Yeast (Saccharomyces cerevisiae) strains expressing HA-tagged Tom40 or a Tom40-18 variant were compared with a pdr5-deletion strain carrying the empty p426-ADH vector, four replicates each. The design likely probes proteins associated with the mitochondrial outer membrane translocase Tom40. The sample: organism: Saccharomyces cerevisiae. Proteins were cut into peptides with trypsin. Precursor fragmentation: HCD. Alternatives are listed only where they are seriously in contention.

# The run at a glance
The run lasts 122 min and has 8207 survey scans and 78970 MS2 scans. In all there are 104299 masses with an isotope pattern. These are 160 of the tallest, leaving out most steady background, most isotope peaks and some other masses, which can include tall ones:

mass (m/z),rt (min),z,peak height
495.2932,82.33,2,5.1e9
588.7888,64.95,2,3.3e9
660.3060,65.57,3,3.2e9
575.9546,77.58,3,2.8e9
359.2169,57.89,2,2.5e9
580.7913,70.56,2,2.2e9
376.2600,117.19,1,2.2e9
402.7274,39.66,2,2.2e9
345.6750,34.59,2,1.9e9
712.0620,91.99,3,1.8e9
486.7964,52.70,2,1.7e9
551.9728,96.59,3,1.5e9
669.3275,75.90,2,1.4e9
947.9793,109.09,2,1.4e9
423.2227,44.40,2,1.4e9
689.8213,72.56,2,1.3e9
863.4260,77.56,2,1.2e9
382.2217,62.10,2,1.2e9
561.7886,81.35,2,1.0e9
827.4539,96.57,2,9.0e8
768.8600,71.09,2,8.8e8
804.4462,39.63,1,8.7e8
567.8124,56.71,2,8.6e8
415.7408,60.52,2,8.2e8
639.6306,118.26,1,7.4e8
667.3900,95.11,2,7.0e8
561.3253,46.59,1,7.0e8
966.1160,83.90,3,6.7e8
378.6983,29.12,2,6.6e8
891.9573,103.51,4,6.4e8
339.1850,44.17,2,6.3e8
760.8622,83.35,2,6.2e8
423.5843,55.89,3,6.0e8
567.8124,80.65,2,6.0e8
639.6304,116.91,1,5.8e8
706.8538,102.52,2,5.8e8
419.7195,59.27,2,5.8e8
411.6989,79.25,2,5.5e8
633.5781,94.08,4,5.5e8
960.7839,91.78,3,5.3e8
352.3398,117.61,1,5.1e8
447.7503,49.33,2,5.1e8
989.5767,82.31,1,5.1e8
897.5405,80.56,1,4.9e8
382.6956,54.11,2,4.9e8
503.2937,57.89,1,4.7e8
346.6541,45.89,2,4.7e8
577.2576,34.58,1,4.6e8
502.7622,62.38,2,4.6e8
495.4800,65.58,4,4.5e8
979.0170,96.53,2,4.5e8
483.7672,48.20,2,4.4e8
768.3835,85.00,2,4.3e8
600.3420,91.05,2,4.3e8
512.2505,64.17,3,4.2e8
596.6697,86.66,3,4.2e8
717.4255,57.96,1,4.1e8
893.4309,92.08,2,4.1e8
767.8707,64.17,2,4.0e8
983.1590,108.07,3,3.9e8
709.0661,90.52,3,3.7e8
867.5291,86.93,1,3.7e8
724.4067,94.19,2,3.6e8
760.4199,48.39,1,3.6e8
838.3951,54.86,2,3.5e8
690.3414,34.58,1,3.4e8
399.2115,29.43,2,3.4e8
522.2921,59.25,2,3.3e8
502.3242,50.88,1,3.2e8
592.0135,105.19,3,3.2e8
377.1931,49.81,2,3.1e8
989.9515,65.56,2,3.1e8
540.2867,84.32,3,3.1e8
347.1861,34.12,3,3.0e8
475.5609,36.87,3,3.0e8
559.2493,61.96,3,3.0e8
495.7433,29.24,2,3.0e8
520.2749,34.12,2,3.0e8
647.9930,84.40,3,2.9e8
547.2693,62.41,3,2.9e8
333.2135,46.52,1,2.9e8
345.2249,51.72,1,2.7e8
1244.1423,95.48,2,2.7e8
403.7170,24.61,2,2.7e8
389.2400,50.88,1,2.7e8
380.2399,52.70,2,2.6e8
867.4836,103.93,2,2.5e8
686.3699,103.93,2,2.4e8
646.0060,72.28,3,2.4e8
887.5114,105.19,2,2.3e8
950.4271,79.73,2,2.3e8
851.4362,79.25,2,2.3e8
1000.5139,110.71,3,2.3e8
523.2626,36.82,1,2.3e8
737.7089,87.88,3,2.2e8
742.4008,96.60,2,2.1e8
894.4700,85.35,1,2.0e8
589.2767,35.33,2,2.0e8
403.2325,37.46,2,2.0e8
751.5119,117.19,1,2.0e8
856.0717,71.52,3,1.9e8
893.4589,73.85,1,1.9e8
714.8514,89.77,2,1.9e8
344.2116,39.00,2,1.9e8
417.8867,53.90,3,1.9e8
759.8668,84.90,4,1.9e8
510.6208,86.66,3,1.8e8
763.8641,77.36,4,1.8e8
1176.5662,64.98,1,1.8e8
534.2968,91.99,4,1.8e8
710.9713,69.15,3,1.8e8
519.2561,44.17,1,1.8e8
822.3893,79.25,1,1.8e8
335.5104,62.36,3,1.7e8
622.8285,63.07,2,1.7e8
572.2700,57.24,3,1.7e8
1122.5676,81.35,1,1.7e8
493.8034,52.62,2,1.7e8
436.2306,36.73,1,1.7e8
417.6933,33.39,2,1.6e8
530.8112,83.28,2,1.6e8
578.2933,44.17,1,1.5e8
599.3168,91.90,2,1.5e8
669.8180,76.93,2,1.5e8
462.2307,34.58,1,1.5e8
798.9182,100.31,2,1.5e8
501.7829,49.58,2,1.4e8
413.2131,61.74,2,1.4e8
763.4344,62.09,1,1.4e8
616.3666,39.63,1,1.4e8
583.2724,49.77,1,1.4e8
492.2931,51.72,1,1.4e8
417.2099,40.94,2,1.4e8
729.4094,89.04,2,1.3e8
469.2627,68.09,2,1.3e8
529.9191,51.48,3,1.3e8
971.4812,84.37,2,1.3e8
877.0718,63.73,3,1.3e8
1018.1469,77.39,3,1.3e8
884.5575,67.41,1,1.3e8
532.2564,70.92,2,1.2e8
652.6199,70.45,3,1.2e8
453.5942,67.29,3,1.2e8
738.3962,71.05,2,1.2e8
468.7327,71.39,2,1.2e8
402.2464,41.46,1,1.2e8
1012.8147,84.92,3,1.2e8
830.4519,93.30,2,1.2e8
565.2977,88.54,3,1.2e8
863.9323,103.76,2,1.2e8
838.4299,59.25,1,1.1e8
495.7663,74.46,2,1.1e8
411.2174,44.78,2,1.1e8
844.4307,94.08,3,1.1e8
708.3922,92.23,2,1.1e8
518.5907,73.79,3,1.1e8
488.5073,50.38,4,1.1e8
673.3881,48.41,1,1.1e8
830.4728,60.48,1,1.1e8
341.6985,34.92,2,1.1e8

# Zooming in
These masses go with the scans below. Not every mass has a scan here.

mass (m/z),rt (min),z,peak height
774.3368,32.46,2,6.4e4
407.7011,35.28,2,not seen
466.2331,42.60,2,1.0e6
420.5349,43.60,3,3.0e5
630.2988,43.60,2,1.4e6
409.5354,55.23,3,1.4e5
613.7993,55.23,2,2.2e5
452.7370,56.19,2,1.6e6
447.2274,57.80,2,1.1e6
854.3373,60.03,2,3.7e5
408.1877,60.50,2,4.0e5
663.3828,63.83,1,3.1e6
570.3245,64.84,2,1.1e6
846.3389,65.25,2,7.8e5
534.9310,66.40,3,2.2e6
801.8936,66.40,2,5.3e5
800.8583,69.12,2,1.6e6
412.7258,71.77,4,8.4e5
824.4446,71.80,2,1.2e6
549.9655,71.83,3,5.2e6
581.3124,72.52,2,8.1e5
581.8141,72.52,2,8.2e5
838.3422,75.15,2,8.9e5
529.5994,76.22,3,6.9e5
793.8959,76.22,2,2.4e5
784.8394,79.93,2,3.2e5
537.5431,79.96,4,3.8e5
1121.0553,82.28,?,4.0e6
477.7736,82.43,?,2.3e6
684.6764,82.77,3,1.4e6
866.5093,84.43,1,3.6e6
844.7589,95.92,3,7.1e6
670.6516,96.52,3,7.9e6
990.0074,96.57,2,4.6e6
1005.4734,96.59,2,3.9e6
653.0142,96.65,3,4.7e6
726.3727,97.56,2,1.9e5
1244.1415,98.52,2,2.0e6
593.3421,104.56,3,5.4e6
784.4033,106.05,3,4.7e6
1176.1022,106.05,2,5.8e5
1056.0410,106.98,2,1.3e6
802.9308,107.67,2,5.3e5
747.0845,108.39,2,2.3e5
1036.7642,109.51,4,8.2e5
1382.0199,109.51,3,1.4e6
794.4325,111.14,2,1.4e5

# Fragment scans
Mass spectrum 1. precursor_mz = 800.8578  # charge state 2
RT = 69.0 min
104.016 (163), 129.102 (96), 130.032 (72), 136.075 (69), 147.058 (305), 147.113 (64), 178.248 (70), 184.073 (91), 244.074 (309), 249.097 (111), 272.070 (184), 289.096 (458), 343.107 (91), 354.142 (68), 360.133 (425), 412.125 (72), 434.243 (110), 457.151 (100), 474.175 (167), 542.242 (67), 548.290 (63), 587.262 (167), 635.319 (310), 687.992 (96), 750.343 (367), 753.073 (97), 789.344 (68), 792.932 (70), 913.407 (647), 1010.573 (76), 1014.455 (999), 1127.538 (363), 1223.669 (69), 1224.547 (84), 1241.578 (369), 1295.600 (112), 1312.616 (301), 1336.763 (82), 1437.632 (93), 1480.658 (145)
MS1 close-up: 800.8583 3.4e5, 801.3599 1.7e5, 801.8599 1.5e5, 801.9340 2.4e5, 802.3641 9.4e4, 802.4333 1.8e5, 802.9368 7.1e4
Proposed peptide: C[+71.0371]NANLTYDSNC[+71.0371]LK
Probability: 0.90
Assignments:
1014.455,y8
913.407,y7
289.096,b2
360.133,b3
1241.578,y10
750.343,y6
1127.538,y9
635.319,y5
147.058,a1
1312.616,y11
272.070,b2-NH3
587.262,b5
474.175,b4
1295.600,y11-NH3
434.243,y3
457.151,b4-NH3
129.102,y1-H2O
343.107,b3-NH3
1224.547,y10-NH3
136.075,imm. Y
147.113,y1
548.290,y4

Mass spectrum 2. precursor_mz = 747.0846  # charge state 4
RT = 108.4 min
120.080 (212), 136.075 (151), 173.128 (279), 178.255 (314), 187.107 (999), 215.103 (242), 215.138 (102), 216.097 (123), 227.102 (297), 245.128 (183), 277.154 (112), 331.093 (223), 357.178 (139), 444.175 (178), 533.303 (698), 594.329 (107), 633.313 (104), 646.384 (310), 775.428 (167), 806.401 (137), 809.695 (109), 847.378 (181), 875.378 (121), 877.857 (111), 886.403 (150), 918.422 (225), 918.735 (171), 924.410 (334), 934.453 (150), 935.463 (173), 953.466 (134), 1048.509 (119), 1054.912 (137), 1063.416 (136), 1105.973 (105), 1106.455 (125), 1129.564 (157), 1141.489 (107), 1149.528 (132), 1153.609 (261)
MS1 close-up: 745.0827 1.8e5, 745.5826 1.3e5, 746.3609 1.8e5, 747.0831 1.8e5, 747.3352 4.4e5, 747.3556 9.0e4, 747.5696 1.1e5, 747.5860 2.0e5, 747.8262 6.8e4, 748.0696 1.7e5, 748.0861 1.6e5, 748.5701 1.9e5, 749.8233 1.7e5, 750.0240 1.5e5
Proposed peptide: DVNTEESDLFSTVTLYDNEEIGSLTR plus a calcium ion in place of two protons (+37.947 Da), site not determined
Probability: 0.40
Assignments:
187.107,a2
533.303,y5
646.384,y6
215.103,b2
918.422,y16^2
120.080,imm. F
775.428,y7
136.075,imm. Y
1149.528,y20^2
1048.509,y18^2

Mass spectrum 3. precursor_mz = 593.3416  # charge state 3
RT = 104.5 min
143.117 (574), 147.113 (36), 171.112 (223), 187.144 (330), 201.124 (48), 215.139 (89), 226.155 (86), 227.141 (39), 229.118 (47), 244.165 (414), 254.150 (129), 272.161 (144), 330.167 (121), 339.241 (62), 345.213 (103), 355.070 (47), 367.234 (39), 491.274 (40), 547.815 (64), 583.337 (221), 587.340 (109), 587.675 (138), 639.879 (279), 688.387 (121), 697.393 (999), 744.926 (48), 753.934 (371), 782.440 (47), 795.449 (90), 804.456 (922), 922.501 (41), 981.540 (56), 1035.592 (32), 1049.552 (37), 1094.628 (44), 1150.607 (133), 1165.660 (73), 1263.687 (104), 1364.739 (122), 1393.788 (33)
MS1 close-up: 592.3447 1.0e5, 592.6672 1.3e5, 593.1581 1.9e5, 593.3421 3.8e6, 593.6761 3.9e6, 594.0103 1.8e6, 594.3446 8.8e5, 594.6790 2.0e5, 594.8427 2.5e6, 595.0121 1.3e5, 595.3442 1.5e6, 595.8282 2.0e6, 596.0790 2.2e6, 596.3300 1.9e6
Proposed peptide: TKAFYALSNLIRNHK selected as M+2
Probability: 0.45
Assignments:
583.337,y10^2
1165.660,y10
547.815,y9^2
981.540,y8
1094.628,y9
491.274,y8^2
147.113,y1

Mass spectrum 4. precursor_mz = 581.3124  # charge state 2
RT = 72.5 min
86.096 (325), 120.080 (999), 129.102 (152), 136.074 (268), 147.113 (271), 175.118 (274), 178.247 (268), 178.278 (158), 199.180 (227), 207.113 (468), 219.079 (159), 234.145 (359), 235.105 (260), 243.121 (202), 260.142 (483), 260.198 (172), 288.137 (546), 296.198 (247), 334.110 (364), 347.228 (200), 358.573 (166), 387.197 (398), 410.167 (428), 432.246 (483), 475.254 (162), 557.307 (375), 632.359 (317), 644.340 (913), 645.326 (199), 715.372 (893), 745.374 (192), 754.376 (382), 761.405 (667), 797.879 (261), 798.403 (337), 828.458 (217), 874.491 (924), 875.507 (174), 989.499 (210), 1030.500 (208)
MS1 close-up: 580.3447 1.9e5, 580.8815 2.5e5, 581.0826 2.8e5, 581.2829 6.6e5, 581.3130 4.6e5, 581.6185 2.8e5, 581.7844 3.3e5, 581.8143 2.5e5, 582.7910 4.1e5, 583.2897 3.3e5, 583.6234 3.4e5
Proposed peptide: LC[+71.0371]IEVTPTSK
Probability: 0.90
Assignments:
874.491,y8
761.405,y7
288.137,b2
432.246,y4
260.142,a2
234.145,y2
86.096,imm. L/I
632.359,y6
147.113,y1
129.102,y1-H2O

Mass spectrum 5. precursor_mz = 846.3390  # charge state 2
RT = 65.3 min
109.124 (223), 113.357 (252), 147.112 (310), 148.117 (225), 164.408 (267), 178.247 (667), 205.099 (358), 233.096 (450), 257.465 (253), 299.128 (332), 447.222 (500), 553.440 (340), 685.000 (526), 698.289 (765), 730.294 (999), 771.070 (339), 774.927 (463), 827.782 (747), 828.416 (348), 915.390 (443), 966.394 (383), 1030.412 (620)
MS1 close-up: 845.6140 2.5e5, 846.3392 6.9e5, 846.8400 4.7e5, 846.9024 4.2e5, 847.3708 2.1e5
Proposed peptide: MTPSNMDDNTSGFM[+15.9949]K
Probability: 0.90
Assignments:
730.294,y13^2
1030.412,y9
233.096,b2
915.390,y8
205.099,a2
147.112,y1

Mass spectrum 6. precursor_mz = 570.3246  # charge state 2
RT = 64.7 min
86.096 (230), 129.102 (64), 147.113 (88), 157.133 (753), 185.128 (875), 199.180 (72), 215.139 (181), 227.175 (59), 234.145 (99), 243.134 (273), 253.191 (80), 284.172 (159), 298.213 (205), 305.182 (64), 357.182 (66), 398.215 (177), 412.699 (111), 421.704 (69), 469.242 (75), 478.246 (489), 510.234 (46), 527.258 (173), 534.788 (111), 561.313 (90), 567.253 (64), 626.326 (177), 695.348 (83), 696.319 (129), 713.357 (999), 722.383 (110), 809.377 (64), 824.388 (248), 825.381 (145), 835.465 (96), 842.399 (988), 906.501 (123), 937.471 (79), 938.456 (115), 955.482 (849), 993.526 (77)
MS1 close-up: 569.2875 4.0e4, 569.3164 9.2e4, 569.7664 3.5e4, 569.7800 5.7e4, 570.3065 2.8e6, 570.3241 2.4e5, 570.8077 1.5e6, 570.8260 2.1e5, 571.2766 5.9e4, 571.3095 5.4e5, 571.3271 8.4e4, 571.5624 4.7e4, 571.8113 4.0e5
Proposed peptide: IASLEAHLASK
Probability: 0.95
Assignments:
185.128,b2
157.133,a2
86.096,imm. L/I
906.501,b9
722.383,b7
234.145,y2
835.465,b8
561.313,precursor-H2O^2
147.113,y1
993.526,b10
305.182,y3
129.102,y1-H2O
Likely interfering peptide: ALLESVENHK (2+), giving y2 284.172, b3 298.213, y3 398.215, y4 527.258, y5 626.326, y6 713.357, y7 842.399, y8 955.482

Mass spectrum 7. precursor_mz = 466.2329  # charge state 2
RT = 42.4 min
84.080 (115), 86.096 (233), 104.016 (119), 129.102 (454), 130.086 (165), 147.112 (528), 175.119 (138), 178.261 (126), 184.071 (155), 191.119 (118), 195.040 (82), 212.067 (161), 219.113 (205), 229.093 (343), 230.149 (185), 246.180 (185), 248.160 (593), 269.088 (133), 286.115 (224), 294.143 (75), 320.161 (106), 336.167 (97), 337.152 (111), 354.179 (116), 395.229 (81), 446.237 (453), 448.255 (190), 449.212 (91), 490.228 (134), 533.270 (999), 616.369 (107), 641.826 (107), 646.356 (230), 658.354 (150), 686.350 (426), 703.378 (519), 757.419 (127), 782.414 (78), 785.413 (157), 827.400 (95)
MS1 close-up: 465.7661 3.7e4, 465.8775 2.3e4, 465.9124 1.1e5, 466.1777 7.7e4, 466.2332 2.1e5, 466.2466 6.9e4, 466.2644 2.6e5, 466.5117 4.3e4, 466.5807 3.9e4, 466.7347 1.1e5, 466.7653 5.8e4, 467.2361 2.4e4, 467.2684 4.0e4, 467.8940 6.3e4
Proposed peptide: NNGISPSSR
Probability: 0.99
Assignments:
533.270,y5
703.378,y7
446.237,y4
686.350,y7-NH3
229.093,b2
86.096,imm. L/I
646.356,y6
286.115,b3
212.067,b2-NH3
175.119,y1
269.088,b3-NH3

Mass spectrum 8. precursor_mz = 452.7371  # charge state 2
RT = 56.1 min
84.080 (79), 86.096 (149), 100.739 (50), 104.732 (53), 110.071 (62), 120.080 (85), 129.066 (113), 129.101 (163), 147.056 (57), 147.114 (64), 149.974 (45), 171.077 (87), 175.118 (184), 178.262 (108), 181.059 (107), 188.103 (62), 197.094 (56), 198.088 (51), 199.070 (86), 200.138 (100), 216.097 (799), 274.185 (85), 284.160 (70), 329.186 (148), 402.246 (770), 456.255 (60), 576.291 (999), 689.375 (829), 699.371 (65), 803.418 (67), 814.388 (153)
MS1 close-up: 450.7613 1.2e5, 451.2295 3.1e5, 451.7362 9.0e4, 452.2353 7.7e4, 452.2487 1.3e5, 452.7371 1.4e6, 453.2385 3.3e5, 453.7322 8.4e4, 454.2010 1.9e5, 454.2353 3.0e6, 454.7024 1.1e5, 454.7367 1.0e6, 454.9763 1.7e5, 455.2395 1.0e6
Proposed peptide: TNLC[+71.0371]GAVR
Probability: 0.90
Assignments:
576.291,y5
689.375,y6
216.097,b2
402.246,y4
175.118,y1
86.096,imm. L/I
329.186,b3
129.066,GA internal
199.070,b2-NH3
274.185,y2
803.418,y7
188.103,a2
198.088,b2-H2O

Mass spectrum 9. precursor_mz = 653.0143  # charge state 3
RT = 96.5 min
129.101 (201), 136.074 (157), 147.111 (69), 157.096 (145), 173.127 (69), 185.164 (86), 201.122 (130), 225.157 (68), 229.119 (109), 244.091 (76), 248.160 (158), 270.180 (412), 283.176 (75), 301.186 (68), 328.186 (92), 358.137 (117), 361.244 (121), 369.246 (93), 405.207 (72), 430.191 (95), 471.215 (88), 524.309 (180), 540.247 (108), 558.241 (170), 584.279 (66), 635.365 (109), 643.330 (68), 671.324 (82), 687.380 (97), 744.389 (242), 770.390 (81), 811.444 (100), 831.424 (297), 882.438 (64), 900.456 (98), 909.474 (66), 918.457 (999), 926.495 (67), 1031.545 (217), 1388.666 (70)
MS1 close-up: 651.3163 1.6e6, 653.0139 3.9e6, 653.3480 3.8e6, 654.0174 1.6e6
Proposed peptide: GVLVSLNDQISSGYYITK
Probability: 0.99
Assignments:
918.457,y8
270.180,b3
831.424,y7
744.389,y6
1031.545,y9
129.101,a2
524.309,y4
248.160,y2
136.074,imm. Y
157.096,b2
201.122,SL internal
361.244,y3
358.137,NDQ internal
900.456,y8-H2O
687.380,y5
430.191,SLND internal
369.246,b4
244.091,DQ internal
1388.666,y12
173.127,SL-CO internal
147.111,y1
926.495,b9
909.474,b9-NH3

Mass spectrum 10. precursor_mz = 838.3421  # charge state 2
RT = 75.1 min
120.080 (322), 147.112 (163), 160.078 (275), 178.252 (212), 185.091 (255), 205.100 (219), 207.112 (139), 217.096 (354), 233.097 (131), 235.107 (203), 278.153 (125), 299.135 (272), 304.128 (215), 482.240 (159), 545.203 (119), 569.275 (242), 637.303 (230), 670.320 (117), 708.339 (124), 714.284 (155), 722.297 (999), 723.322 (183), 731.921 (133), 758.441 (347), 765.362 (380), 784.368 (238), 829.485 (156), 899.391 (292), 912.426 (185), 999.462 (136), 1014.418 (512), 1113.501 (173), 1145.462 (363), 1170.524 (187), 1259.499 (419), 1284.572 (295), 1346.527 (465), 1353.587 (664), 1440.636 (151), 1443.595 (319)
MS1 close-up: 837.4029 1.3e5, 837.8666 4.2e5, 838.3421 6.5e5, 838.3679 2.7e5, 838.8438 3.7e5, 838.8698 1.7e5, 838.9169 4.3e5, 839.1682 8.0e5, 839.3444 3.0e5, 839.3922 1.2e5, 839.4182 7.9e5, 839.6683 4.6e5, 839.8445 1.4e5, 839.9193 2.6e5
Compared with scan 5, this peptide measures about 15.99 Da lighter. Shared peaks include that scan's b2 and y1. Shifted by that mass, divided by the ion's charge: scan 5's y8 to 899.391, y9 to 1014.418, y13^2 to 722.297.
Proposed peptide: MTPSNMDDNTSGFMK
Probability: 0.99
Assignments:
722.297,y13^2
1014.418,y9
1346.527,y12
1259.499,y11
1145.462,y10
120.080,imm. F
1443.595,y13
899.391,y8
299.135,PSN internal
185.091,PS internal
569.275,y5
784.368,y7
205.100,a2
147.112,y1
482.240,y4
233.097,b2
278.153,y2
545.203,PSNMD internal
670.320,y6

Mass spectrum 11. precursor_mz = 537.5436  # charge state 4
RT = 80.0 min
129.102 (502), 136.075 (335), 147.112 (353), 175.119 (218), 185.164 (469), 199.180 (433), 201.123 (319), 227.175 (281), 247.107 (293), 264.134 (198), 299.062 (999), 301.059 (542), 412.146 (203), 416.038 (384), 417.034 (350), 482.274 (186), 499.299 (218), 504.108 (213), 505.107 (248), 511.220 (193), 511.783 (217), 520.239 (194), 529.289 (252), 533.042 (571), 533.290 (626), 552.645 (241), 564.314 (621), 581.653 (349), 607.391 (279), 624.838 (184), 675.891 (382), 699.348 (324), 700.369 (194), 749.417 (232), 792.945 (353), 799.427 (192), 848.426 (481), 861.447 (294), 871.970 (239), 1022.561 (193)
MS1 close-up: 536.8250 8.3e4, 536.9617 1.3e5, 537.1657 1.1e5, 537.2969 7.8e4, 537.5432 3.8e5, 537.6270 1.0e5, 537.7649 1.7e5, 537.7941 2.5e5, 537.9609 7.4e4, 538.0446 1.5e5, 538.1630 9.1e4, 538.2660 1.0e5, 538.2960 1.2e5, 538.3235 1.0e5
Proposed peptide: QYLSASFSLKN[+0.9840]GDKPHLLK
Probability: 0.80
Assignments:
533.290,precursor-NH3^4
533.042,precursor-H2O^4
129.102,y1-H2O
675.891,y12^2
147.112,y1
792.945,y14^2
581.653,y16^3
136.075,imm. Y
607.391,y5
552.645,y15^3
871.970,y16^2
749.417,y13^2
511.783,y9^2
264.134,a2
1022.561,y9

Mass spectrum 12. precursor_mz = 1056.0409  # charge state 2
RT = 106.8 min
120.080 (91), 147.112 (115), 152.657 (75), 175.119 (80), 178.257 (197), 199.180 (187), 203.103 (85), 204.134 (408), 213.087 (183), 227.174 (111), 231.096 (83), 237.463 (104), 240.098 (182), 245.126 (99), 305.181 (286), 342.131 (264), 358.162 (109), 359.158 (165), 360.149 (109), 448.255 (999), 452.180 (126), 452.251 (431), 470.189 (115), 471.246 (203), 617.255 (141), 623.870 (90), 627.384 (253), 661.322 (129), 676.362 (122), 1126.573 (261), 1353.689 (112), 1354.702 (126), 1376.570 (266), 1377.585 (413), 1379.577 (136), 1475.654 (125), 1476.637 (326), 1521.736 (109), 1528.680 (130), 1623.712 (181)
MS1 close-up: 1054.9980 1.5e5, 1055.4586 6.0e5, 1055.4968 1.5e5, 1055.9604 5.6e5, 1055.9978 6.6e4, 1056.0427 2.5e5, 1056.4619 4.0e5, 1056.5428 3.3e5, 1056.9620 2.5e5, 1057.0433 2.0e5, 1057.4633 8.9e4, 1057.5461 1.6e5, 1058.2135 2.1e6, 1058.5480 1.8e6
Proposed peptide: ILEDLC[+71.0371]NISSLYEVPFGK
Probability: 0.90
Assignments:
448.255,y4
204.134,y2
1126.573,y10
471.246,b4
199.180,a2
1354.702,y12 isotope
676.362,y6
147.112,y1
1353.689,y12
227.174,b2
358.162,LED internal
120.080,imm. F

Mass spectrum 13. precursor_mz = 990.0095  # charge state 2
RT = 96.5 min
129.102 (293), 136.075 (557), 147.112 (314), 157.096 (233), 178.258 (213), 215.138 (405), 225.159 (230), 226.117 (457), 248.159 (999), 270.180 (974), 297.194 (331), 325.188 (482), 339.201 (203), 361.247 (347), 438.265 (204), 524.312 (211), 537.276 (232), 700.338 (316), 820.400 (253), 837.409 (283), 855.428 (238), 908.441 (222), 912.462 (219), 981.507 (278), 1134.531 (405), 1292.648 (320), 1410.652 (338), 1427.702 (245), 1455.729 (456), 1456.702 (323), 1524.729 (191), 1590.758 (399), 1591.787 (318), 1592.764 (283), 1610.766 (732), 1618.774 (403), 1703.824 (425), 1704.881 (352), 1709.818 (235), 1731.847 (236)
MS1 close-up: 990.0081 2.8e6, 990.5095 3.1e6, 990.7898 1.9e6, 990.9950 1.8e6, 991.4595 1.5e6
Compared with scan 9, the neutral mass is about 21.98 Da heavier. Recurring here: scan 9's b2, b3, y1, y2, y3 and y4. Shifted by that mass: that scan's y12 to 1410.652.
Proposed peptide: GVLVSLNDQISSGYYITK plus a sodium ion in place of a proton (+21.982 Da), site not determined
Probability: 0.90
Assignments:
248.159,y2
270.180,b3
1610.766,y14
136.075,imm. Y
1455.729,b14
215.138,IT internal
1618.774,b15
361.247,y3
1410.652,y12
1292.648,b13
147.112,y1
129.102,a2
1592.764,y14-H2O
981.507,precursor-NH3^2
855.428,y15^2
1731.847,b16
1709.818,y15
157.096,b2
524.312,y4
438.265,b5-H2O

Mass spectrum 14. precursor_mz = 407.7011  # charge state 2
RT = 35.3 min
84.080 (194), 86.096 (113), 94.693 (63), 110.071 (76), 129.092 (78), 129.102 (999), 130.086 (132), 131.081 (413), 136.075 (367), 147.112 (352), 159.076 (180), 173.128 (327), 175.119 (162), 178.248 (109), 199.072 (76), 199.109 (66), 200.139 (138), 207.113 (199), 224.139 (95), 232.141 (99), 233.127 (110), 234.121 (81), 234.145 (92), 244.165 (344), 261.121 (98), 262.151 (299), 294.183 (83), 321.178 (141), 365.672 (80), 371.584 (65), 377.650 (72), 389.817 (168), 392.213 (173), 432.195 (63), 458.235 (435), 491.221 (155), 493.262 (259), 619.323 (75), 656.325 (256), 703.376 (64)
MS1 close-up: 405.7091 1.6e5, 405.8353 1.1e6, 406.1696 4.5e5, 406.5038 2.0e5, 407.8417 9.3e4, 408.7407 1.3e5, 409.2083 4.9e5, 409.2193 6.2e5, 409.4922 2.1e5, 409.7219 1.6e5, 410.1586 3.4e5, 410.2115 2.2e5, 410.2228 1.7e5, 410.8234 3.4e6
Proposed peptide: SAYTASSK
Probability: 0.99
Assignments:
129.102,y1-H2O
131.081,a2
136.075,imm. Y
147.112,y1
493.262,y5
656.325,y6
84.080,imm. K-NH3
159.076,b2
392.213,y4
321.178,y3
130.086,y1-NH3
234.145,y2

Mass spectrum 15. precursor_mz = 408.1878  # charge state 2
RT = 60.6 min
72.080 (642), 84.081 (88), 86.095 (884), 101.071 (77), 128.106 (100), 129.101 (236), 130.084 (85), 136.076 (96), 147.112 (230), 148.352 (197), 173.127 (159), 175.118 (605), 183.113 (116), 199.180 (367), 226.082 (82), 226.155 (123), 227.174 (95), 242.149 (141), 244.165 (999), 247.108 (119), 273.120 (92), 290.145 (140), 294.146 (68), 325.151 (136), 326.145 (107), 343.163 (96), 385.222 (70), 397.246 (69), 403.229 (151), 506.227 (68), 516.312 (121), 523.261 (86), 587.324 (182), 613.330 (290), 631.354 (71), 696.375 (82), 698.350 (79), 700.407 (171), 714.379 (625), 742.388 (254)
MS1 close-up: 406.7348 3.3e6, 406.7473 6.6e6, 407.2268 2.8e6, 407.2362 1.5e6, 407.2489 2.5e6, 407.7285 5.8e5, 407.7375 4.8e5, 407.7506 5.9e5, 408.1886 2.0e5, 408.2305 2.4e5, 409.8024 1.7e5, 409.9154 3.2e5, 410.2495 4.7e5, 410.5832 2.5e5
Proposed peptide: no confident match

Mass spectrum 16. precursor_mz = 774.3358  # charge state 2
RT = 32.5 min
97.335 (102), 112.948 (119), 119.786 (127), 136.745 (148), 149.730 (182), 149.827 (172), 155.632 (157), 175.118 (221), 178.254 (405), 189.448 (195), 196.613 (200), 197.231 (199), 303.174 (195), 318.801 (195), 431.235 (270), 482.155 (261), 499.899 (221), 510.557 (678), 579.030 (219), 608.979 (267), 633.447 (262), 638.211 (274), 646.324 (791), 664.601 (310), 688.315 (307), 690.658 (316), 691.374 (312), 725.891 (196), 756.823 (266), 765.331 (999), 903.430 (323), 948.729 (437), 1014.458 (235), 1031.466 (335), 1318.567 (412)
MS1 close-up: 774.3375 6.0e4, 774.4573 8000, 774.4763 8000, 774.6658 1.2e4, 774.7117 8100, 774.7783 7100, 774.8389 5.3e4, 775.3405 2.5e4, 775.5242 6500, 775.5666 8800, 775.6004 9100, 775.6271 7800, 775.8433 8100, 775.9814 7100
Proposed peptide: QTGDDQQESQQQR
Probability: 0.95
Assignments:
765.331,precursor-H2O^2
646.324,y5
1318.567,y11
1031.466,y8
903.430,y7
431.235,y3
1014.458,y8-NH3
175.118,y1
303.174,y2

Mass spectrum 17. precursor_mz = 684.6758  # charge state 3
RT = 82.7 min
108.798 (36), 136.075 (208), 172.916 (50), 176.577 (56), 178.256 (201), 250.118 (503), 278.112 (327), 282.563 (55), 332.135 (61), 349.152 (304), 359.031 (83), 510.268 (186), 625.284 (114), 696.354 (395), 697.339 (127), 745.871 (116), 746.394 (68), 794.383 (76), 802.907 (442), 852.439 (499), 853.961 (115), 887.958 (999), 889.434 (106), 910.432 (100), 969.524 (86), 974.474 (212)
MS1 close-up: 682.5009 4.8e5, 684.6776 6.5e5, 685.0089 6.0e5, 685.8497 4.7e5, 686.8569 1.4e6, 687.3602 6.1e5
Proposed peptide: NYAVNVPLRDGIDDATYR
Probability: 0.90
Assignments:
887.958,y16^2
250.118,a2
852.439,y15^2
802.907,y14^2
696.354,y12^2
278.112,b2
349.152,b3
136.075,imm. Y
510.268,y4
745.871,y13^2
625.284,y5
910.432,y8
794.383,y14-NH3^2

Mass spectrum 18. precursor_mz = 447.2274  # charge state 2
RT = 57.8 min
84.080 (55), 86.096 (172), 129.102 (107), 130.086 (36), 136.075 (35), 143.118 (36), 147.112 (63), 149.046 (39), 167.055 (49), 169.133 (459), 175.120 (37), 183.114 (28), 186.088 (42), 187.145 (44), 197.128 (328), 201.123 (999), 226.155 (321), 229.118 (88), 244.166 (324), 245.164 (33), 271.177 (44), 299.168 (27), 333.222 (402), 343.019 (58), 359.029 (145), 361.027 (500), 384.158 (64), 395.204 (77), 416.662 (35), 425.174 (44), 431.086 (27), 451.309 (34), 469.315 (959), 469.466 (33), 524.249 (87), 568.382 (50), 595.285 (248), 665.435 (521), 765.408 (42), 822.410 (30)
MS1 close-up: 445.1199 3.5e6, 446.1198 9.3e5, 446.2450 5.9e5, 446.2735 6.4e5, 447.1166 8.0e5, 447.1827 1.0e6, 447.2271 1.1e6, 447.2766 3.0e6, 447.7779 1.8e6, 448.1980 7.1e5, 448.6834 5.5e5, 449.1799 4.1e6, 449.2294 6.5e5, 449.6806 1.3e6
Proposed peptide: AGGLAEGYR
Probability: 0.90
Assignments:
595.285,y5
86.096,imm. L/I
524.249,y4
395.204,y3
271.177,a4
186.088,b3
175.120,y1
136.075,imm. Y
822.410,y8
299.168,b4

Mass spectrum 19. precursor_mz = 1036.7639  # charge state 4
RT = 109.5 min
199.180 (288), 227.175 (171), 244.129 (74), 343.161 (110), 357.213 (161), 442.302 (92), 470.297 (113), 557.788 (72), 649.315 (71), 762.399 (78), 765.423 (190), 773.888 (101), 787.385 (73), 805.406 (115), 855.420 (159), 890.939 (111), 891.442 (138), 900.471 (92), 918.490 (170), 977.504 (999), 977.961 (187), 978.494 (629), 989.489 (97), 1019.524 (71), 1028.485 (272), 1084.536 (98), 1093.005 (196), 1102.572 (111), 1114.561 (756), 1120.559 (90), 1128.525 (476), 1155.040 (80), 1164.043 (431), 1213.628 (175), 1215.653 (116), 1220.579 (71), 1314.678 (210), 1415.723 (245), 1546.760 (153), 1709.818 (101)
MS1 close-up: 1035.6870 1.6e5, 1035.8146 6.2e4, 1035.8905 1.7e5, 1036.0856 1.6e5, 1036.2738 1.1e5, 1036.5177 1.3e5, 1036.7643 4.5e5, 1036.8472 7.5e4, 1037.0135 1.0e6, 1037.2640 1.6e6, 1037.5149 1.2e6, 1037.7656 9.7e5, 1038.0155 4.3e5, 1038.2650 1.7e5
Proposed peptide: IISGVYEGVTTIELDNLAAETC[+71.0371]AYMTTVHPDYATLAAR
Probability: 0.90
Assignments:
977.504,y9
1114.561,y10
1128.525,y20^2
1164.043,y21^2
199.180,a2
1028.485,y18^2
1415.723,y13
1314.678,y12
1093.005,y19^2
765.423,y7
977.961,y17^2
1213.628,y11
227.175,b2
918.490,b9
357.213,ISGV internal
855.420,y15^2
1546.760,y14
891.442,y16^2 isotope
1215.653,b12-H2O
470.297,b5
1102.572,b11-H2O
890.939,y16^2
343.161,LDN internal
1709.818,y15
773.888,y14^2
900.471,b9-H2O
442.302,a5
1155.040,y21-H2O^2
762.399,b7
244.129,SGV internal
557.788,y10^2
1220.579,y22^2

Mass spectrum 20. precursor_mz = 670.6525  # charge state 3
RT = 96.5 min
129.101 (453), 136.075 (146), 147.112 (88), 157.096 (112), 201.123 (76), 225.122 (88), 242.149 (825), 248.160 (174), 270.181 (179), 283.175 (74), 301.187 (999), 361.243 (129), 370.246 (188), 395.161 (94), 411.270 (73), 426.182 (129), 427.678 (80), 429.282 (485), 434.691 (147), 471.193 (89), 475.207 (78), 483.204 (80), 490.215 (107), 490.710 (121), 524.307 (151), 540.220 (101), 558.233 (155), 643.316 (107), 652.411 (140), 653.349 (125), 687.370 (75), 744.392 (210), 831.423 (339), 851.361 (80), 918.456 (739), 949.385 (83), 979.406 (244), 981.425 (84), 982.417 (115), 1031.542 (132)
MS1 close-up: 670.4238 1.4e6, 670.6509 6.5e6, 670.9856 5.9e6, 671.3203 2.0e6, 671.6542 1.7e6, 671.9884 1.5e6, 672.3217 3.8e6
Against scan 9, the neutral mass is about 52.91 Da heavier. Shared peaks include that scan's y2, y3, y4, y5, y6, y7, y8 and y9. Moved by the same mass: that scan's b9 to 979.406.
Proposed peptide: GVLVSLNDQISSGYYITK plus an iron(III) ion in place of three protons (+52.911 Da), site not determined
Probability: 0.90
Assignments:
242.149,QI internal
918.456,y8
129.101,a2
831.423,y7
979.406,b9
744.392,y6
270.181,b3
248.160,y2
524.307,y4
136.075,imm. Y
1031.542,y9
361.243,y3
157.096,b2
147.112,y1
201.123,SL internal
687.370,y5

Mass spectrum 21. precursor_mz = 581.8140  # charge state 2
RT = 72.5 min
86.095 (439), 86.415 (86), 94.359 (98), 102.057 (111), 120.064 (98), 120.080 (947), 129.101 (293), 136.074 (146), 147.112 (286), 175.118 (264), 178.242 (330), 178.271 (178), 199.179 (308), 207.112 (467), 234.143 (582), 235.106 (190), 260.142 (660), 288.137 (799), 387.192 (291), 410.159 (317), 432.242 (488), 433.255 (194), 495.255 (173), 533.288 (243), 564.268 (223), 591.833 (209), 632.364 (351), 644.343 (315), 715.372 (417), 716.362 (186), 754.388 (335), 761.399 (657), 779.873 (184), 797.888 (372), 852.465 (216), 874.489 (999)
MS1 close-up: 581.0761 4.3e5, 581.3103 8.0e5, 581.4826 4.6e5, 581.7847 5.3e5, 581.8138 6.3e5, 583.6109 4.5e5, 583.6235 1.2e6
Proposed peptide: LC[+71.0371]IEVTPTSK selected as M+1
Probability: 0.90
Assignments:
874.489,y8
288.137,b2
260.142,a2
761.399,y7
234.143,y2
432.242,y4
86.095,imm. L/I
129.101,y1-H2O
147.112,y1
533.288,y5

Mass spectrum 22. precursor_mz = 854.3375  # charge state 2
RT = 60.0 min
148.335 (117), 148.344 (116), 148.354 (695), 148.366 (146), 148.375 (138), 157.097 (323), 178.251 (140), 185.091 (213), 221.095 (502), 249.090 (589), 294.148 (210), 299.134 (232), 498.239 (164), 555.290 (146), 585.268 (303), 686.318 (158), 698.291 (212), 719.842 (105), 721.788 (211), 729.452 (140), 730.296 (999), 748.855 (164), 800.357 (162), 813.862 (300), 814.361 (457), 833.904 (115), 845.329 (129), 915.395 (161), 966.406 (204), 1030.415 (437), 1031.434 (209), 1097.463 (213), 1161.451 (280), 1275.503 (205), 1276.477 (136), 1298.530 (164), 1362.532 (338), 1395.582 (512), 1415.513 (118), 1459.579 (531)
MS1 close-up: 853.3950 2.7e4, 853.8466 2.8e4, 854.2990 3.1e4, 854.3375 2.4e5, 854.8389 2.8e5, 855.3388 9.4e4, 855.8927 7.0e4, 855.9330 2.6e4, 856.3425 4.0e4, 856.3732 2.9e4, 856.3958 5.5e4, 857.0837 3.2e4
Relative to scan 5, this peptide measures about 16.00 Da heavier. The peaks in common include scan 5's y8, y9 and y13^2. Moved by the same mass: that scan's b2 to 249.090.
Proposed peptide: M[+15.9949]TPSNMDDNTSGFM[+15.9949]K
Probability: 0.99
Assignments:
730.296,y13^2
249.090,b2
1459.579,y13
1395.582,y13-CH4SO
221.095,a2
1030.415,y9
1362.532,y12
585.268,y5
1161.451,y10
299.134,PSN internal
185.091,b2-CH4SO
1097.463,y10-CH4SO
721.788,y13-NH3^2
294.148,y2
1275.503,y11
498.239,y4
1298.530,y12-CH4SO
800.357,y7
915.395,y8
686.318,y6
845.329,precursor-H2O^2

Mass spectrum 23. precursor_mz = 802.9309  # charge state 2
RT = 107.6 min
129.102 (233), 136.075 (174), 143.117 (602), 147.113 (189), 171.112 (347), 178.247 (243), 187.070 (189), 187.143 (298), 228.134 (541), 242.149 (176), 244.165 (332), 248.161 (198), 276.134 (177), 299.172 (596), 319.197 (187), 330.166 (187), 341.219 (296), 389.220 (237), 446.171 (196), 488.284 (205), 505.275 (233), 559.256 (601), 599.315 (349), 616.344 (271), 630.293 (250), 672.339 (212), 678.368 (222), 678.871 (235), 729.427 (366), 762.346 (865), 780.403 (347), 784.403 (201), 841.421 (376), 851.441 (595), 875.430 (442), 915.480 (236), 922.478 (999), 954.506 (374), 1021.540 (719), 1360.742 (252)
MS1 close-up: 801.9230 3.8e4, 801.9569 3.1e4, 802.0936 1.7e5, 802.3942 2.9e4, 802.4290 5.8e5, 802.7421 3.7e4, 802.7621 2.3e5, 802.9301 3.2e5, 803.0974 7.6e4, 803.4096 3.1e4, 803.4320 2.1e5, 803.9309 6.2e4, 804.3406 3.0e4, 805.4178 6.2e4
Proposed peptide: GAVLQFILPSM[+15.9949]NLAN selected as M+1
Probability: 0.90
Assignments:
762.346,y7
559.256,PSM[+15.9949]NL internal
299.172,y3-H2O
228.134,b3
875.430,y8
729.427,b7
599.315,b6-NH3
341.219,b4
616.344,b6
630.293,PSM[+15.9949]NLA internal
389.220,LQF internal
488.284,VLQF internal
446.171,PSM[+15.9949]N internal
187.070,y2-NH3

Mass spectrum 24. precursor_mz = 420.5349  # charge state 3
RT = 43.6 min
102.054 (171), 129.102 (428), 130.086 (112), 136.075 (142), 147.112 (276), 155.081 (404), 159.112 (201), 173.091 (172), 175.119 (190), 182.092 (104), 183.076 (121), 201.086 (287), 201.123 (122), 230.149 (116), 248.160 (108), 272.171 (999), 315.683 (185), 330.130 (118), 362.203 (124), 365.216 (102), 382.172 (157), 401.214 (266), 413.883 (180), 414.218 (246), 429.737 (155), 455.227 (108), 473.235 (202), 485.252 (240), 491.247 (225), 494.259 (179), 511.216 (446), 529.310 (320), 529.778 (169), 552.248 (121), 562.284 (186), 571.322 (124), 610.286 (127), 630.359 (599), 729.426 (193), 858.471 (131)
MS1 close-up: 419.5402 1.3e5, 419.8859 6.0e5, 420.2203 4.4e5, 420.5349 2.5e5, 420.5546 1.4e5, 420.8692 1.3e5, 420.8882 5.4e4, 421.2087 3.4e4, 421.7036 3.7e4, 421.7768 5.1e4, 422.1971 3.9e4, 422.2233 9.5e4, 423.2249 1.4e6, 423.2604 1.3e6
Proposed peptide: KYYNEAENTK
Probability: 0.99
Assignments:
129.102,y1-H2O
147.112,y1
491.247,y4
473.235,y4-H2O
562.284,y5
173.091,y3-NH3^2
102.054,imm. E
136.075,imm. Y
362.203,y3
552.248,b4-NH3
330.130,EAE internal
230.149,y2-H2O
130.086,y1-NH3
248.160,y2
455.227,b3
Likely interfering peptide: QAAEEVTKEPR (3+), giving y1 175.119, y2 272.171, y3 401.214, y4 529.310, y5 630.359, y6 729.426, y7 858.471

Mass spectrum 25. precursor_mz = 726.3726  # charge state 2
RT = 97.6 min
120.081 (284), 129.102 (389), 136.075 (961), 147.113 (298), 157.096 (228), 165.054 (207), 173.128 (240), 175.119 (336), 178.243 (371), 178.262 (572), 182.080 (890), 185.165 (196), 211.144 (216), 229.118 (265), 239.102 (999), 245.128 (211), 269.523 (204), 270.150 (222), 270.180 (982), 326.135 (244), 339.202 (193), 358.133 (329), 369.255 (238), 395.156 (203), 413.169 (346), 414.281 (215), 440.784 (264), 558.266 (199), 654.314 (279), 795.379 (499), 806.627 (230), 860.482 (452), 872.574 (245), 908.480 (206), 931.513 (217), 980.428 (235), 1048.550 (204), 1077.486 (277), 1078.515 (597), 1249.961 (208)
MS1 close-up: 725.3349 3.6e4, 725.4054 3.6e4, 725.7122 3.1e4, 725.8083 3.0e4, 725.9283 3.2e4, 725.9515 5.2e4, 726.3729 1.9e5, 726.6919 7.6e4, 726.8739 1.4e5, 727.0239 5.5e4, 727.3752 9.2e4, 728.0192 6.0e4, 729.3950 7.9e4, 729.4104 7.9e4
Compared with scan 9, this peptide measures about 505.29 Da lighter. The peaks in common include scan 9's b2, b3 and b4. Shifted by that mass: that scan's y6 to 239.102 (y2 here), y7 to 326.135 (y3 here), y8 to 413.169 (y4 here).
Proposed peptide: GVLVSLNDQISSGY
Probability: 0.99
Assignments:
239.102,y2
270.180,b3
136.075,imm. Y
182.080,y1
129.102,a2
413.169,y4
358.133,NDQ internal
654.314,y6
326.135,y3
369.255,b4
157.096,b2
908.480,b9-H2O
395.156,y4-H2O

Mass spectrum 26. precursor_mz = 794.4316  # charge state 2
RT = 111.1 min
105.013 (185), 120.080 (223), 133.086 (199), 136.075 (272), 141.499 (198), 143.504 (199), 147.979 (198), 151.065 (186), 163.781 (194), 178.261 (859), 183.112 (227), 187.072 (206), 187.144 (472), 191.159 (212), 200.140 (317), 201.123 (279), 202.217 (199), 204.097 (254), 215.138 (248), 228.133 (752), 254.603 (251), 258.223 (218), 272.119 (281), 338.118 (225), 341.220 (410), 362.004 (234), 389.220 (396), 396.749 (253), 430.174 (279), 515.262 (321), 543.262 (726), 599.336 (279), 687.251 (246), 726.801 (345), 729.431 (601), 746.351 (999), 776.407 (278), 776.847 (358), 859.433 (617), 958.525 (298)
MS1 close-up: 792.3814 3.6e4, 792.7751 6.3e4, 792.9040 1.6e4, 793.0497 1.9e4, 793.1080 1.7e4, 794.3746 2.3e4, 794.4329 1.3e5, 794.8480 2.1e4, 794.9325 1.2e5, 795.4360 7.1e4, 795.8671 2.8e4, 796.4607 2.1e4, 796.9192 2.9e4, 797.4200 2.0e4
Proposed peptide: GAVLQFILPSMNLAN
Probability: 0.90
Assignments:
746.351,y7
228.133,b3
543.262,PSMNL internal
859.433,y8
729.431,b7
341.220,b4
389.220,LQF internal
200.140,a3
430.174,PSMN internal
204.097,y2
120.080,imm. F
187.072,y2-NH3

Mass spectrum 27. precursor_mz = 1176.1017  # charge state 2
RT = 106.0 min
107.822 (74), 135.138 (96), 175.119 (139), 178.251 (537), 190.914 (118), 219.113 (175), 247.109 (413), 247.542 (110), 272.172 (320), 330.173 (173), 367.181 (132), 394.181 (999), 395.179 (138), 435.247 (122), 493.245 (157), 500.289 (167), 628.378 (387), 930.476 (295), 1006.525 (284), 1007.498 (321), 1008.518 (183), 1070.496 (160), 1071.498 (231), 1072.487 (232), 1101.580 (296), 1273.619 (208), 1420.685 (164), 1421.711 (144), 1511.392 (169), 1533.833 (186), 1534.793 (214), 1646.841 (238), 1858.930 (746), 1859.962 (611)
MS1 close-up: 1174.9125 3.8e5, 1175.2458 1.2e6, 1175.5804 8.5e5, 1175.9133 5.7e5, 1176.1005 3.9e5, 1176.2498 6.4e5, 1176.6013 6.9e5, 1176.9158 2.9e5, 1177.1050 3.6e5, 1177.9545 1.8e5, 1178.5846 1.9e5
Proposed peptide: M[+15.9949]VFVPDILFGDAISSDKPIDR
Probability: 0.90
Assignments:
394.181,b3
1858.930,y17
247.109,b2
628.378,y5
1101.580,y10
1646.841,y15
1273.619,y12
219.113,a2
500.289,y4
1420.685,y13
493.245,b4
175.119,y1

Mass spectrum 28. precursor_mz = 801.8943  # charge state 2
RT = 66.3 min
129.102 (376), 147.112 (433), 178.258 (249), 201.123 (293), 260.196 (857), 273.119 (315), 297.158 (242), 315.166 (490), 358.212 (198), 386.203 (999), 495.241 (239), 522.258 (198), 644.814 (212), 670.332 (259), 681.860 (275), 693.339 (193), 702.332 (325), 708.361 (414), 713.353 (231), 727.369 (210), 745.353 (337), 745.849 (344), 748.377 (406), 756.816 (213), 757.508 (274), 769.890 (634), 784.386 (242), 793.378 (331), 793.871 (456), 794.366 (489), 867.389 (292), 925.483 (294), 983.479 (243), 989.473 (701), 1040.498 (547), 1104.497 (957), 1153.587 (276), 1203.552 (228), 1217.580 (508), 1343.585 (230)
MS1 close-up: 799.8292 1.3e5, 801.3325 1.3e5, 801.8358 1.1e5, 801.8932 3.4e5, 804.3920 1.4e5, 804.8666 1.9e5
Proposed peptide: ISNALDGSHSVM[+15.9949]DLK
Probability: 0.99
Assignments:
386.203,b4
1104.497,y10
260.196,y2
989.473,y9
769.890,precursor-CH4SO^2
1040.498,y10-CH4SO
1217.580,y11
315.166,b3
147.112,y1
708.361,y6
129.102,y1-H2O
745.849,y14^2 isotope
745.353,y14^2
793.378,precursor-NH3^2
273.119,SNA internal
201.123,b2
1153.587,y11-CH4SO
297.158,b3-H2O
495.241,y9^2
713.353,y14-CH4SO^2
1343.585,b13
644.814,y12^2
522.258,y4

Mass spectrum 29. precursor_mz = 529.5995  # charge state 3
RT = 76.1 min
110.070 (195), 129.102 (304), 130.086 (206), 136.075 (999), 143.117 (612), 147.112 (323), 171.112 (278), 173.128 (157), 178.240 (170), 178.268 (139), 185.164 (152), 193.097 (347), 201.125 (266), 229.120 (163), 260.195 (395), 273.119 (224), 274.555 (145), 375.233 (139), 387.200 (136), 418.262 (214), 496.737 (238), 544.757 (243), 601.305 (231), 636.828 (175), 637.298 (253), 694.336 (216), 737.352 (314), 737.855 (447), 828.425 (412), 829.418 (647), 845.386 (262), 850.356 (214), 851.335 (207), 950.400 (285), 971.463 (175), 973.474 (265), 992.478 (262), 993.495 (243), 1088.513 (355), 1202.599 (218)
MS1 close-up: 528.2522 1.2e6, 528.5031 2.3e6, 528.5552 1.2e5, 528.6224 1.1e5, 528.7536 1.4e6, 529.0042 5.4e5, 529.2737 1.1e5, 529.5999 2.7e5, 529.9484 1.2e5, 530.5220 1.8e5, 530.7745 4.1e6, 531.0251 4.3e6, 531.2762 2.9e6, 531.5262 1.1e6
Relative to scan 28, the neutral mass is about 16.00 Da lighter. Shared peaks include that scan's b2, y1 and y2. Shifted by that mass, divided by the ion's charge: that scan's y9 to 973.474, y10 to 1088.513, y12^2 to 636.828, y14^2 to 737.352.
Proposed peptide: ISNALDGSHSVMDLK
Probability: 0.99
Assignments:
829.418,y7
737.855,y14^2 isotope
260.195,y2
1088.513,y10
147.112,y1
737.352,y14^2
129.102,y1-H2O
201.125,b2
973.474,y9
544.757,y10^2
601.305,y11^2
273.119,SNA internal
130.086,y1-NH3
110.070,imm. H
636.828,y12^2
173.128,a2

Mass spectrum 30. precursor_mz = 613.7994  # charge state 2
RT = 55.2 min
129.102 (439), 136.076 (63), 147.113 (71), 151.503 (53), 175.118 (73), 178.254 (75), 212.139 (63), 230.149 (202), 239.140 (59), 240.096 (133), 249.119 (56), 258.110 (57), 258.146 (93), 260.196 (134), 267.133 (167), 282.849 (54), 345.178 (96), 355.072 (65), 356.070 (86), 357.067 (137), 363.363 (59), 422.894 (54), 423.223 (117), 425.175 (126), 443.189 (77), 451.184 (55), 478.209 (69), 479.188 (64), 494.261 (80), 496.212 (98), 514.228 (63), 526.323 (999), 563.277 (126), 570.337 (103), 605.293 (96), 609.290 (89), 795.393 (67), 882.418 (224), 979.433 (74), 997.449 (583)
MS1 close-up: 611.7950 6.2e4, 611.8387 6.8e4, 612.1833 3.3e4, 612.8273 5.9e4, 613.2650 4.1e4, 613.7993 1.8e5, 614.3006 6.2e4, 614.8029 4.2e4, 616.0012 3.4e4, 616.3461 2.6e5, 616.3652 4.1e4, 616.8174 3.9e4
Proposed peptide: TKDSSVDAFEK
Probability: 0.99
Assignments:
997.449,y9
129.102,y1-H2O
882.418,y8
230.149,b2
563.277,y10^2
423.223,y3
345.178,b3
605.293,precursor-NH3^2
258.146,y2-H2O
609.290,y5
494.261,y4
979.433,y9-H2O
147.113,y1
795.393,y7
212.139,b2-H2O

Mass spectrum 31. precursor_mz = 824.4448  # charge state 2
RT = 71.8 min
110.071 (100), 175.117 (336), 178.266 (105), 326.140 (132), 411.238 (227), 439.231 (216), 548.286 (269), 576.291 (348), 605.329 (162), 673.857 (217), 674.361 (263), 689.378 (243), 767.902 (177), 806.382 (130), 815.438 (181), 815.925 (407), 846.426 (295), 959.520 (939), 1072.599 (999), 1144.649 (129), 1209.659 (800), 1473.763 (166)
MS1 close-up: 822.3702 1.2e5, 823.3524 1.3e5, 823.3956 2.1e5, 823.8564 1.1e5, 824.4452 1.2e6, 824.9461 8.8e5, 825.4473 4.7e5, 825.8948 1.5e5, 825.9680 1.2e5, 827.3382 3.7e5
Proposed peptide: LSTHHILNEVTIDR
Probability: 0.99
Assignments:
1072.599,y9
959.520,y8
1209.659,y10
815.925,precursor-NH3^2
576.291,b5
175.117,y1
846.426,y7
674.361,y11^2 isotope
689.378,b6
411.238,a4
673.857,y11^2
439.231,b4
815.438,precursor-H2O^2
767.902,y13^2
1473.763,b13
605.329,y10^2
110.071,imm. H

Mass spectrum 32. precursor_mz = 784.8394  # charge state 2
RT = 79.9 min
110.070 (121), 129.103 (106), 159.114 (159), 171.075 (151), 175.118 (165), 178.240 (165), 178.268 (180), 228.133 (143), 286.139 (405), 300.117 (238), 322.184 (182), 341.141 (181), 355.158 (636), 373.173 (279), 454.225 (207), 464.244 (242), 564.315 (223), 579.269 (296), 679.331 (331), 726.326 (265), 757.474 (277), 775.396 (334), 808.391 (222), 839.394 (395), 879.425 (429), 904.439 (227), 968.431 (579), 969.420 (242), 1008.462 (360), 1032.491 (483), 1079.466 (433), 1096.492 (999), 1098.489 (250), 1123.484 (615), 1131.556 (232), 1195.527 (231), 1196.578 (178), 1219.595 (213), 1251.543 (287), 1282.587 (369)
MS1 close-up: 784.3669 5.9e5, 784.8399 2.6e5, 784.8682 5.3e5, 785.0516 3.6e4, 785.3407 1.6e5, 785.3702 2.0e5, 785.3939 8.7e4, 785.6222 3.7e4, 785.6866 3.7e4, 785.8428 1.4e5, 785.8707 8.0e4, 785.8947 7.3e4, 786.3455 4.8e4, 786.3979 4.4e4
Proposed peptide: STEQDEAEDEIFR
Probability: 0.99
Assignments:
1123.484,y9
879.425,y7
1008.462,y8
679.331,y5
1251.543,y10
300.117,b3-H2O
564.315,y4
808.391,y6
322.184,y2
175.118,y1
171.075,b2-H2O

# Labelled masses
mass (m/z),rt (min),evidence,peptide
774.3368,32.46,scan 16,QTGDDQQESQQQR
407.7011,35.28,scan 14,SAYTASSK
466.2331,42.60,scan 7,NNGISPSSR
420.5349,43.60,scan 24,KYYNEAENTK
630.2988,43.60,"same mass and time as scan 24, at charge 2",KYYNEAENTK
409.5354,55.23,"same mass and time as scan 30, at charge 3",TKDSSVDAFEK
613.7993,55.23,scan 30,TKDSSVDAFEK
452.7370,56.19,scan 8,TNLC[+71.0371]GAVR
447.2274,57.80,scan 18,AGGLAEGYR
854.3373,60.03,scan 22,M[+15.9949]TPSNMDDNTSGFM[+15.9949]K
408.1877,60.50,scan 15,unassigned
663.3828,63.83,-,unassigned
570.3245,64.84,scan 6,IASLEAHLASK
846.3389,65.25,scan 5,MTPSNMDDNTSGFM[+15.9949]K
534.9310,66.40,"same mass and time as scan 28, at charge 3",ISNALDGSHSVM[+15.9949]DLK
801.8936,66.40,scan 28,ISNALDGSHSVM[+15.9949]DLK
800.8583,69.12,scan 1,C[+71.0371]NANLTYDSNC[+71.0371]LK
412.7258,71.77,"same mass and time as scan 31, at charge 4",LSTHHILNEVTIDR
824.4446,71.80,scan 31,LSTHHILNEVTIDR
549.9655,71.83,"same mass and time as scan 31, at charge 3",LSTHHILNEVTIDR
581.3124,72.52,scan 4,LC[+71.0371]IEVTPTSK
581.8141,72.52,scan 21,LC[+71.0371]IEVTPTSK selected as M+1
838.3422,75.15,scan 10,MTPSNMDDNTSGFMK
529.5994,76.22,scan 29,ISNALDGSHSVMDLK
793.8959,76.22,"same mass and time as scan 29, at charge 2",ISNALDGSHSVMDLK
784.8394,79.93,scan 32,STEQDEAEDEIFR
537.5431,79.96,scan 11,QYLSASFSLKN[+0.9840]GDKPHLLK (uncertain)
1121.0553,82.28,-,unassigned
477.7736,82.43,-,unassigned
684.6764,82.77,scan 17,NYAVNVPLRDGIDDATYR
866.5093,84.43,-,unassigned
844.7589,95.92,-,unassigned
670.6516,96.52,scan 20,"GVLVSLNDQISSGYYITK plus an iron(III) ion in place of three protons (+52.911 Da), site not determined"
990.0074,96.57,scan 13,"GVLVSLNDQISSGYYITK and a sodium ion in place of a proton (+21.982 Da), position not fixed by the fragments"
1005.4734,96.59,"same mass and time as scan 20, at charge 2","GVLVSLNDQISSGYYITK plus an iron(III) ion in place of three protons (+52.911 Da), site not determined"
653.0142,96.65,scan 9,GVLVSLNDQISSGYYITK
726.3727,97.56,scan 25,GVLVSLNDQISSGY
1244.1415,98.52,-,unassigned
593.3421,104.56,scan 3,TKAFYALSNLIRNHK selected as M+2 (only a guess)
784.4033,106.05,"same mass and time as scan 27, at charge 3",M[+15.9949]VFVPDILFGDAISSDKPIDR
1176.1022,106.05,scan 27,M[+15.9949]VFVPDILFGDAISSDKPIDR
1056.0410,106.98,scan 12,ILEDLC[+71.0371]NISSLYEVPFGK
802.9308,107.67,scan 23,GAVLQFILPSM[+15.9949]NLAN selected as M+1
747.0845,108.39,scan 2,DVNTEESDLFSTVTLYDNEEIGSLTR + a calcium ion in place of two protons (+37.947 Da) (site open) (only a guess)
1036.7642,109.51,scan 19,IISGVYEGVTTIELDNLAAETC[+71.0371]AYMTTVHPDYATLAAR
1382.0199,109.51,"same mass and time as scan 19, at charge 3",IISGVYEGVTTIELDNLAAETC[+71.0371]AYMTTVHPDYATLAAR
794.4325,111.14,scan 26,GAVLQFILPSMNLAN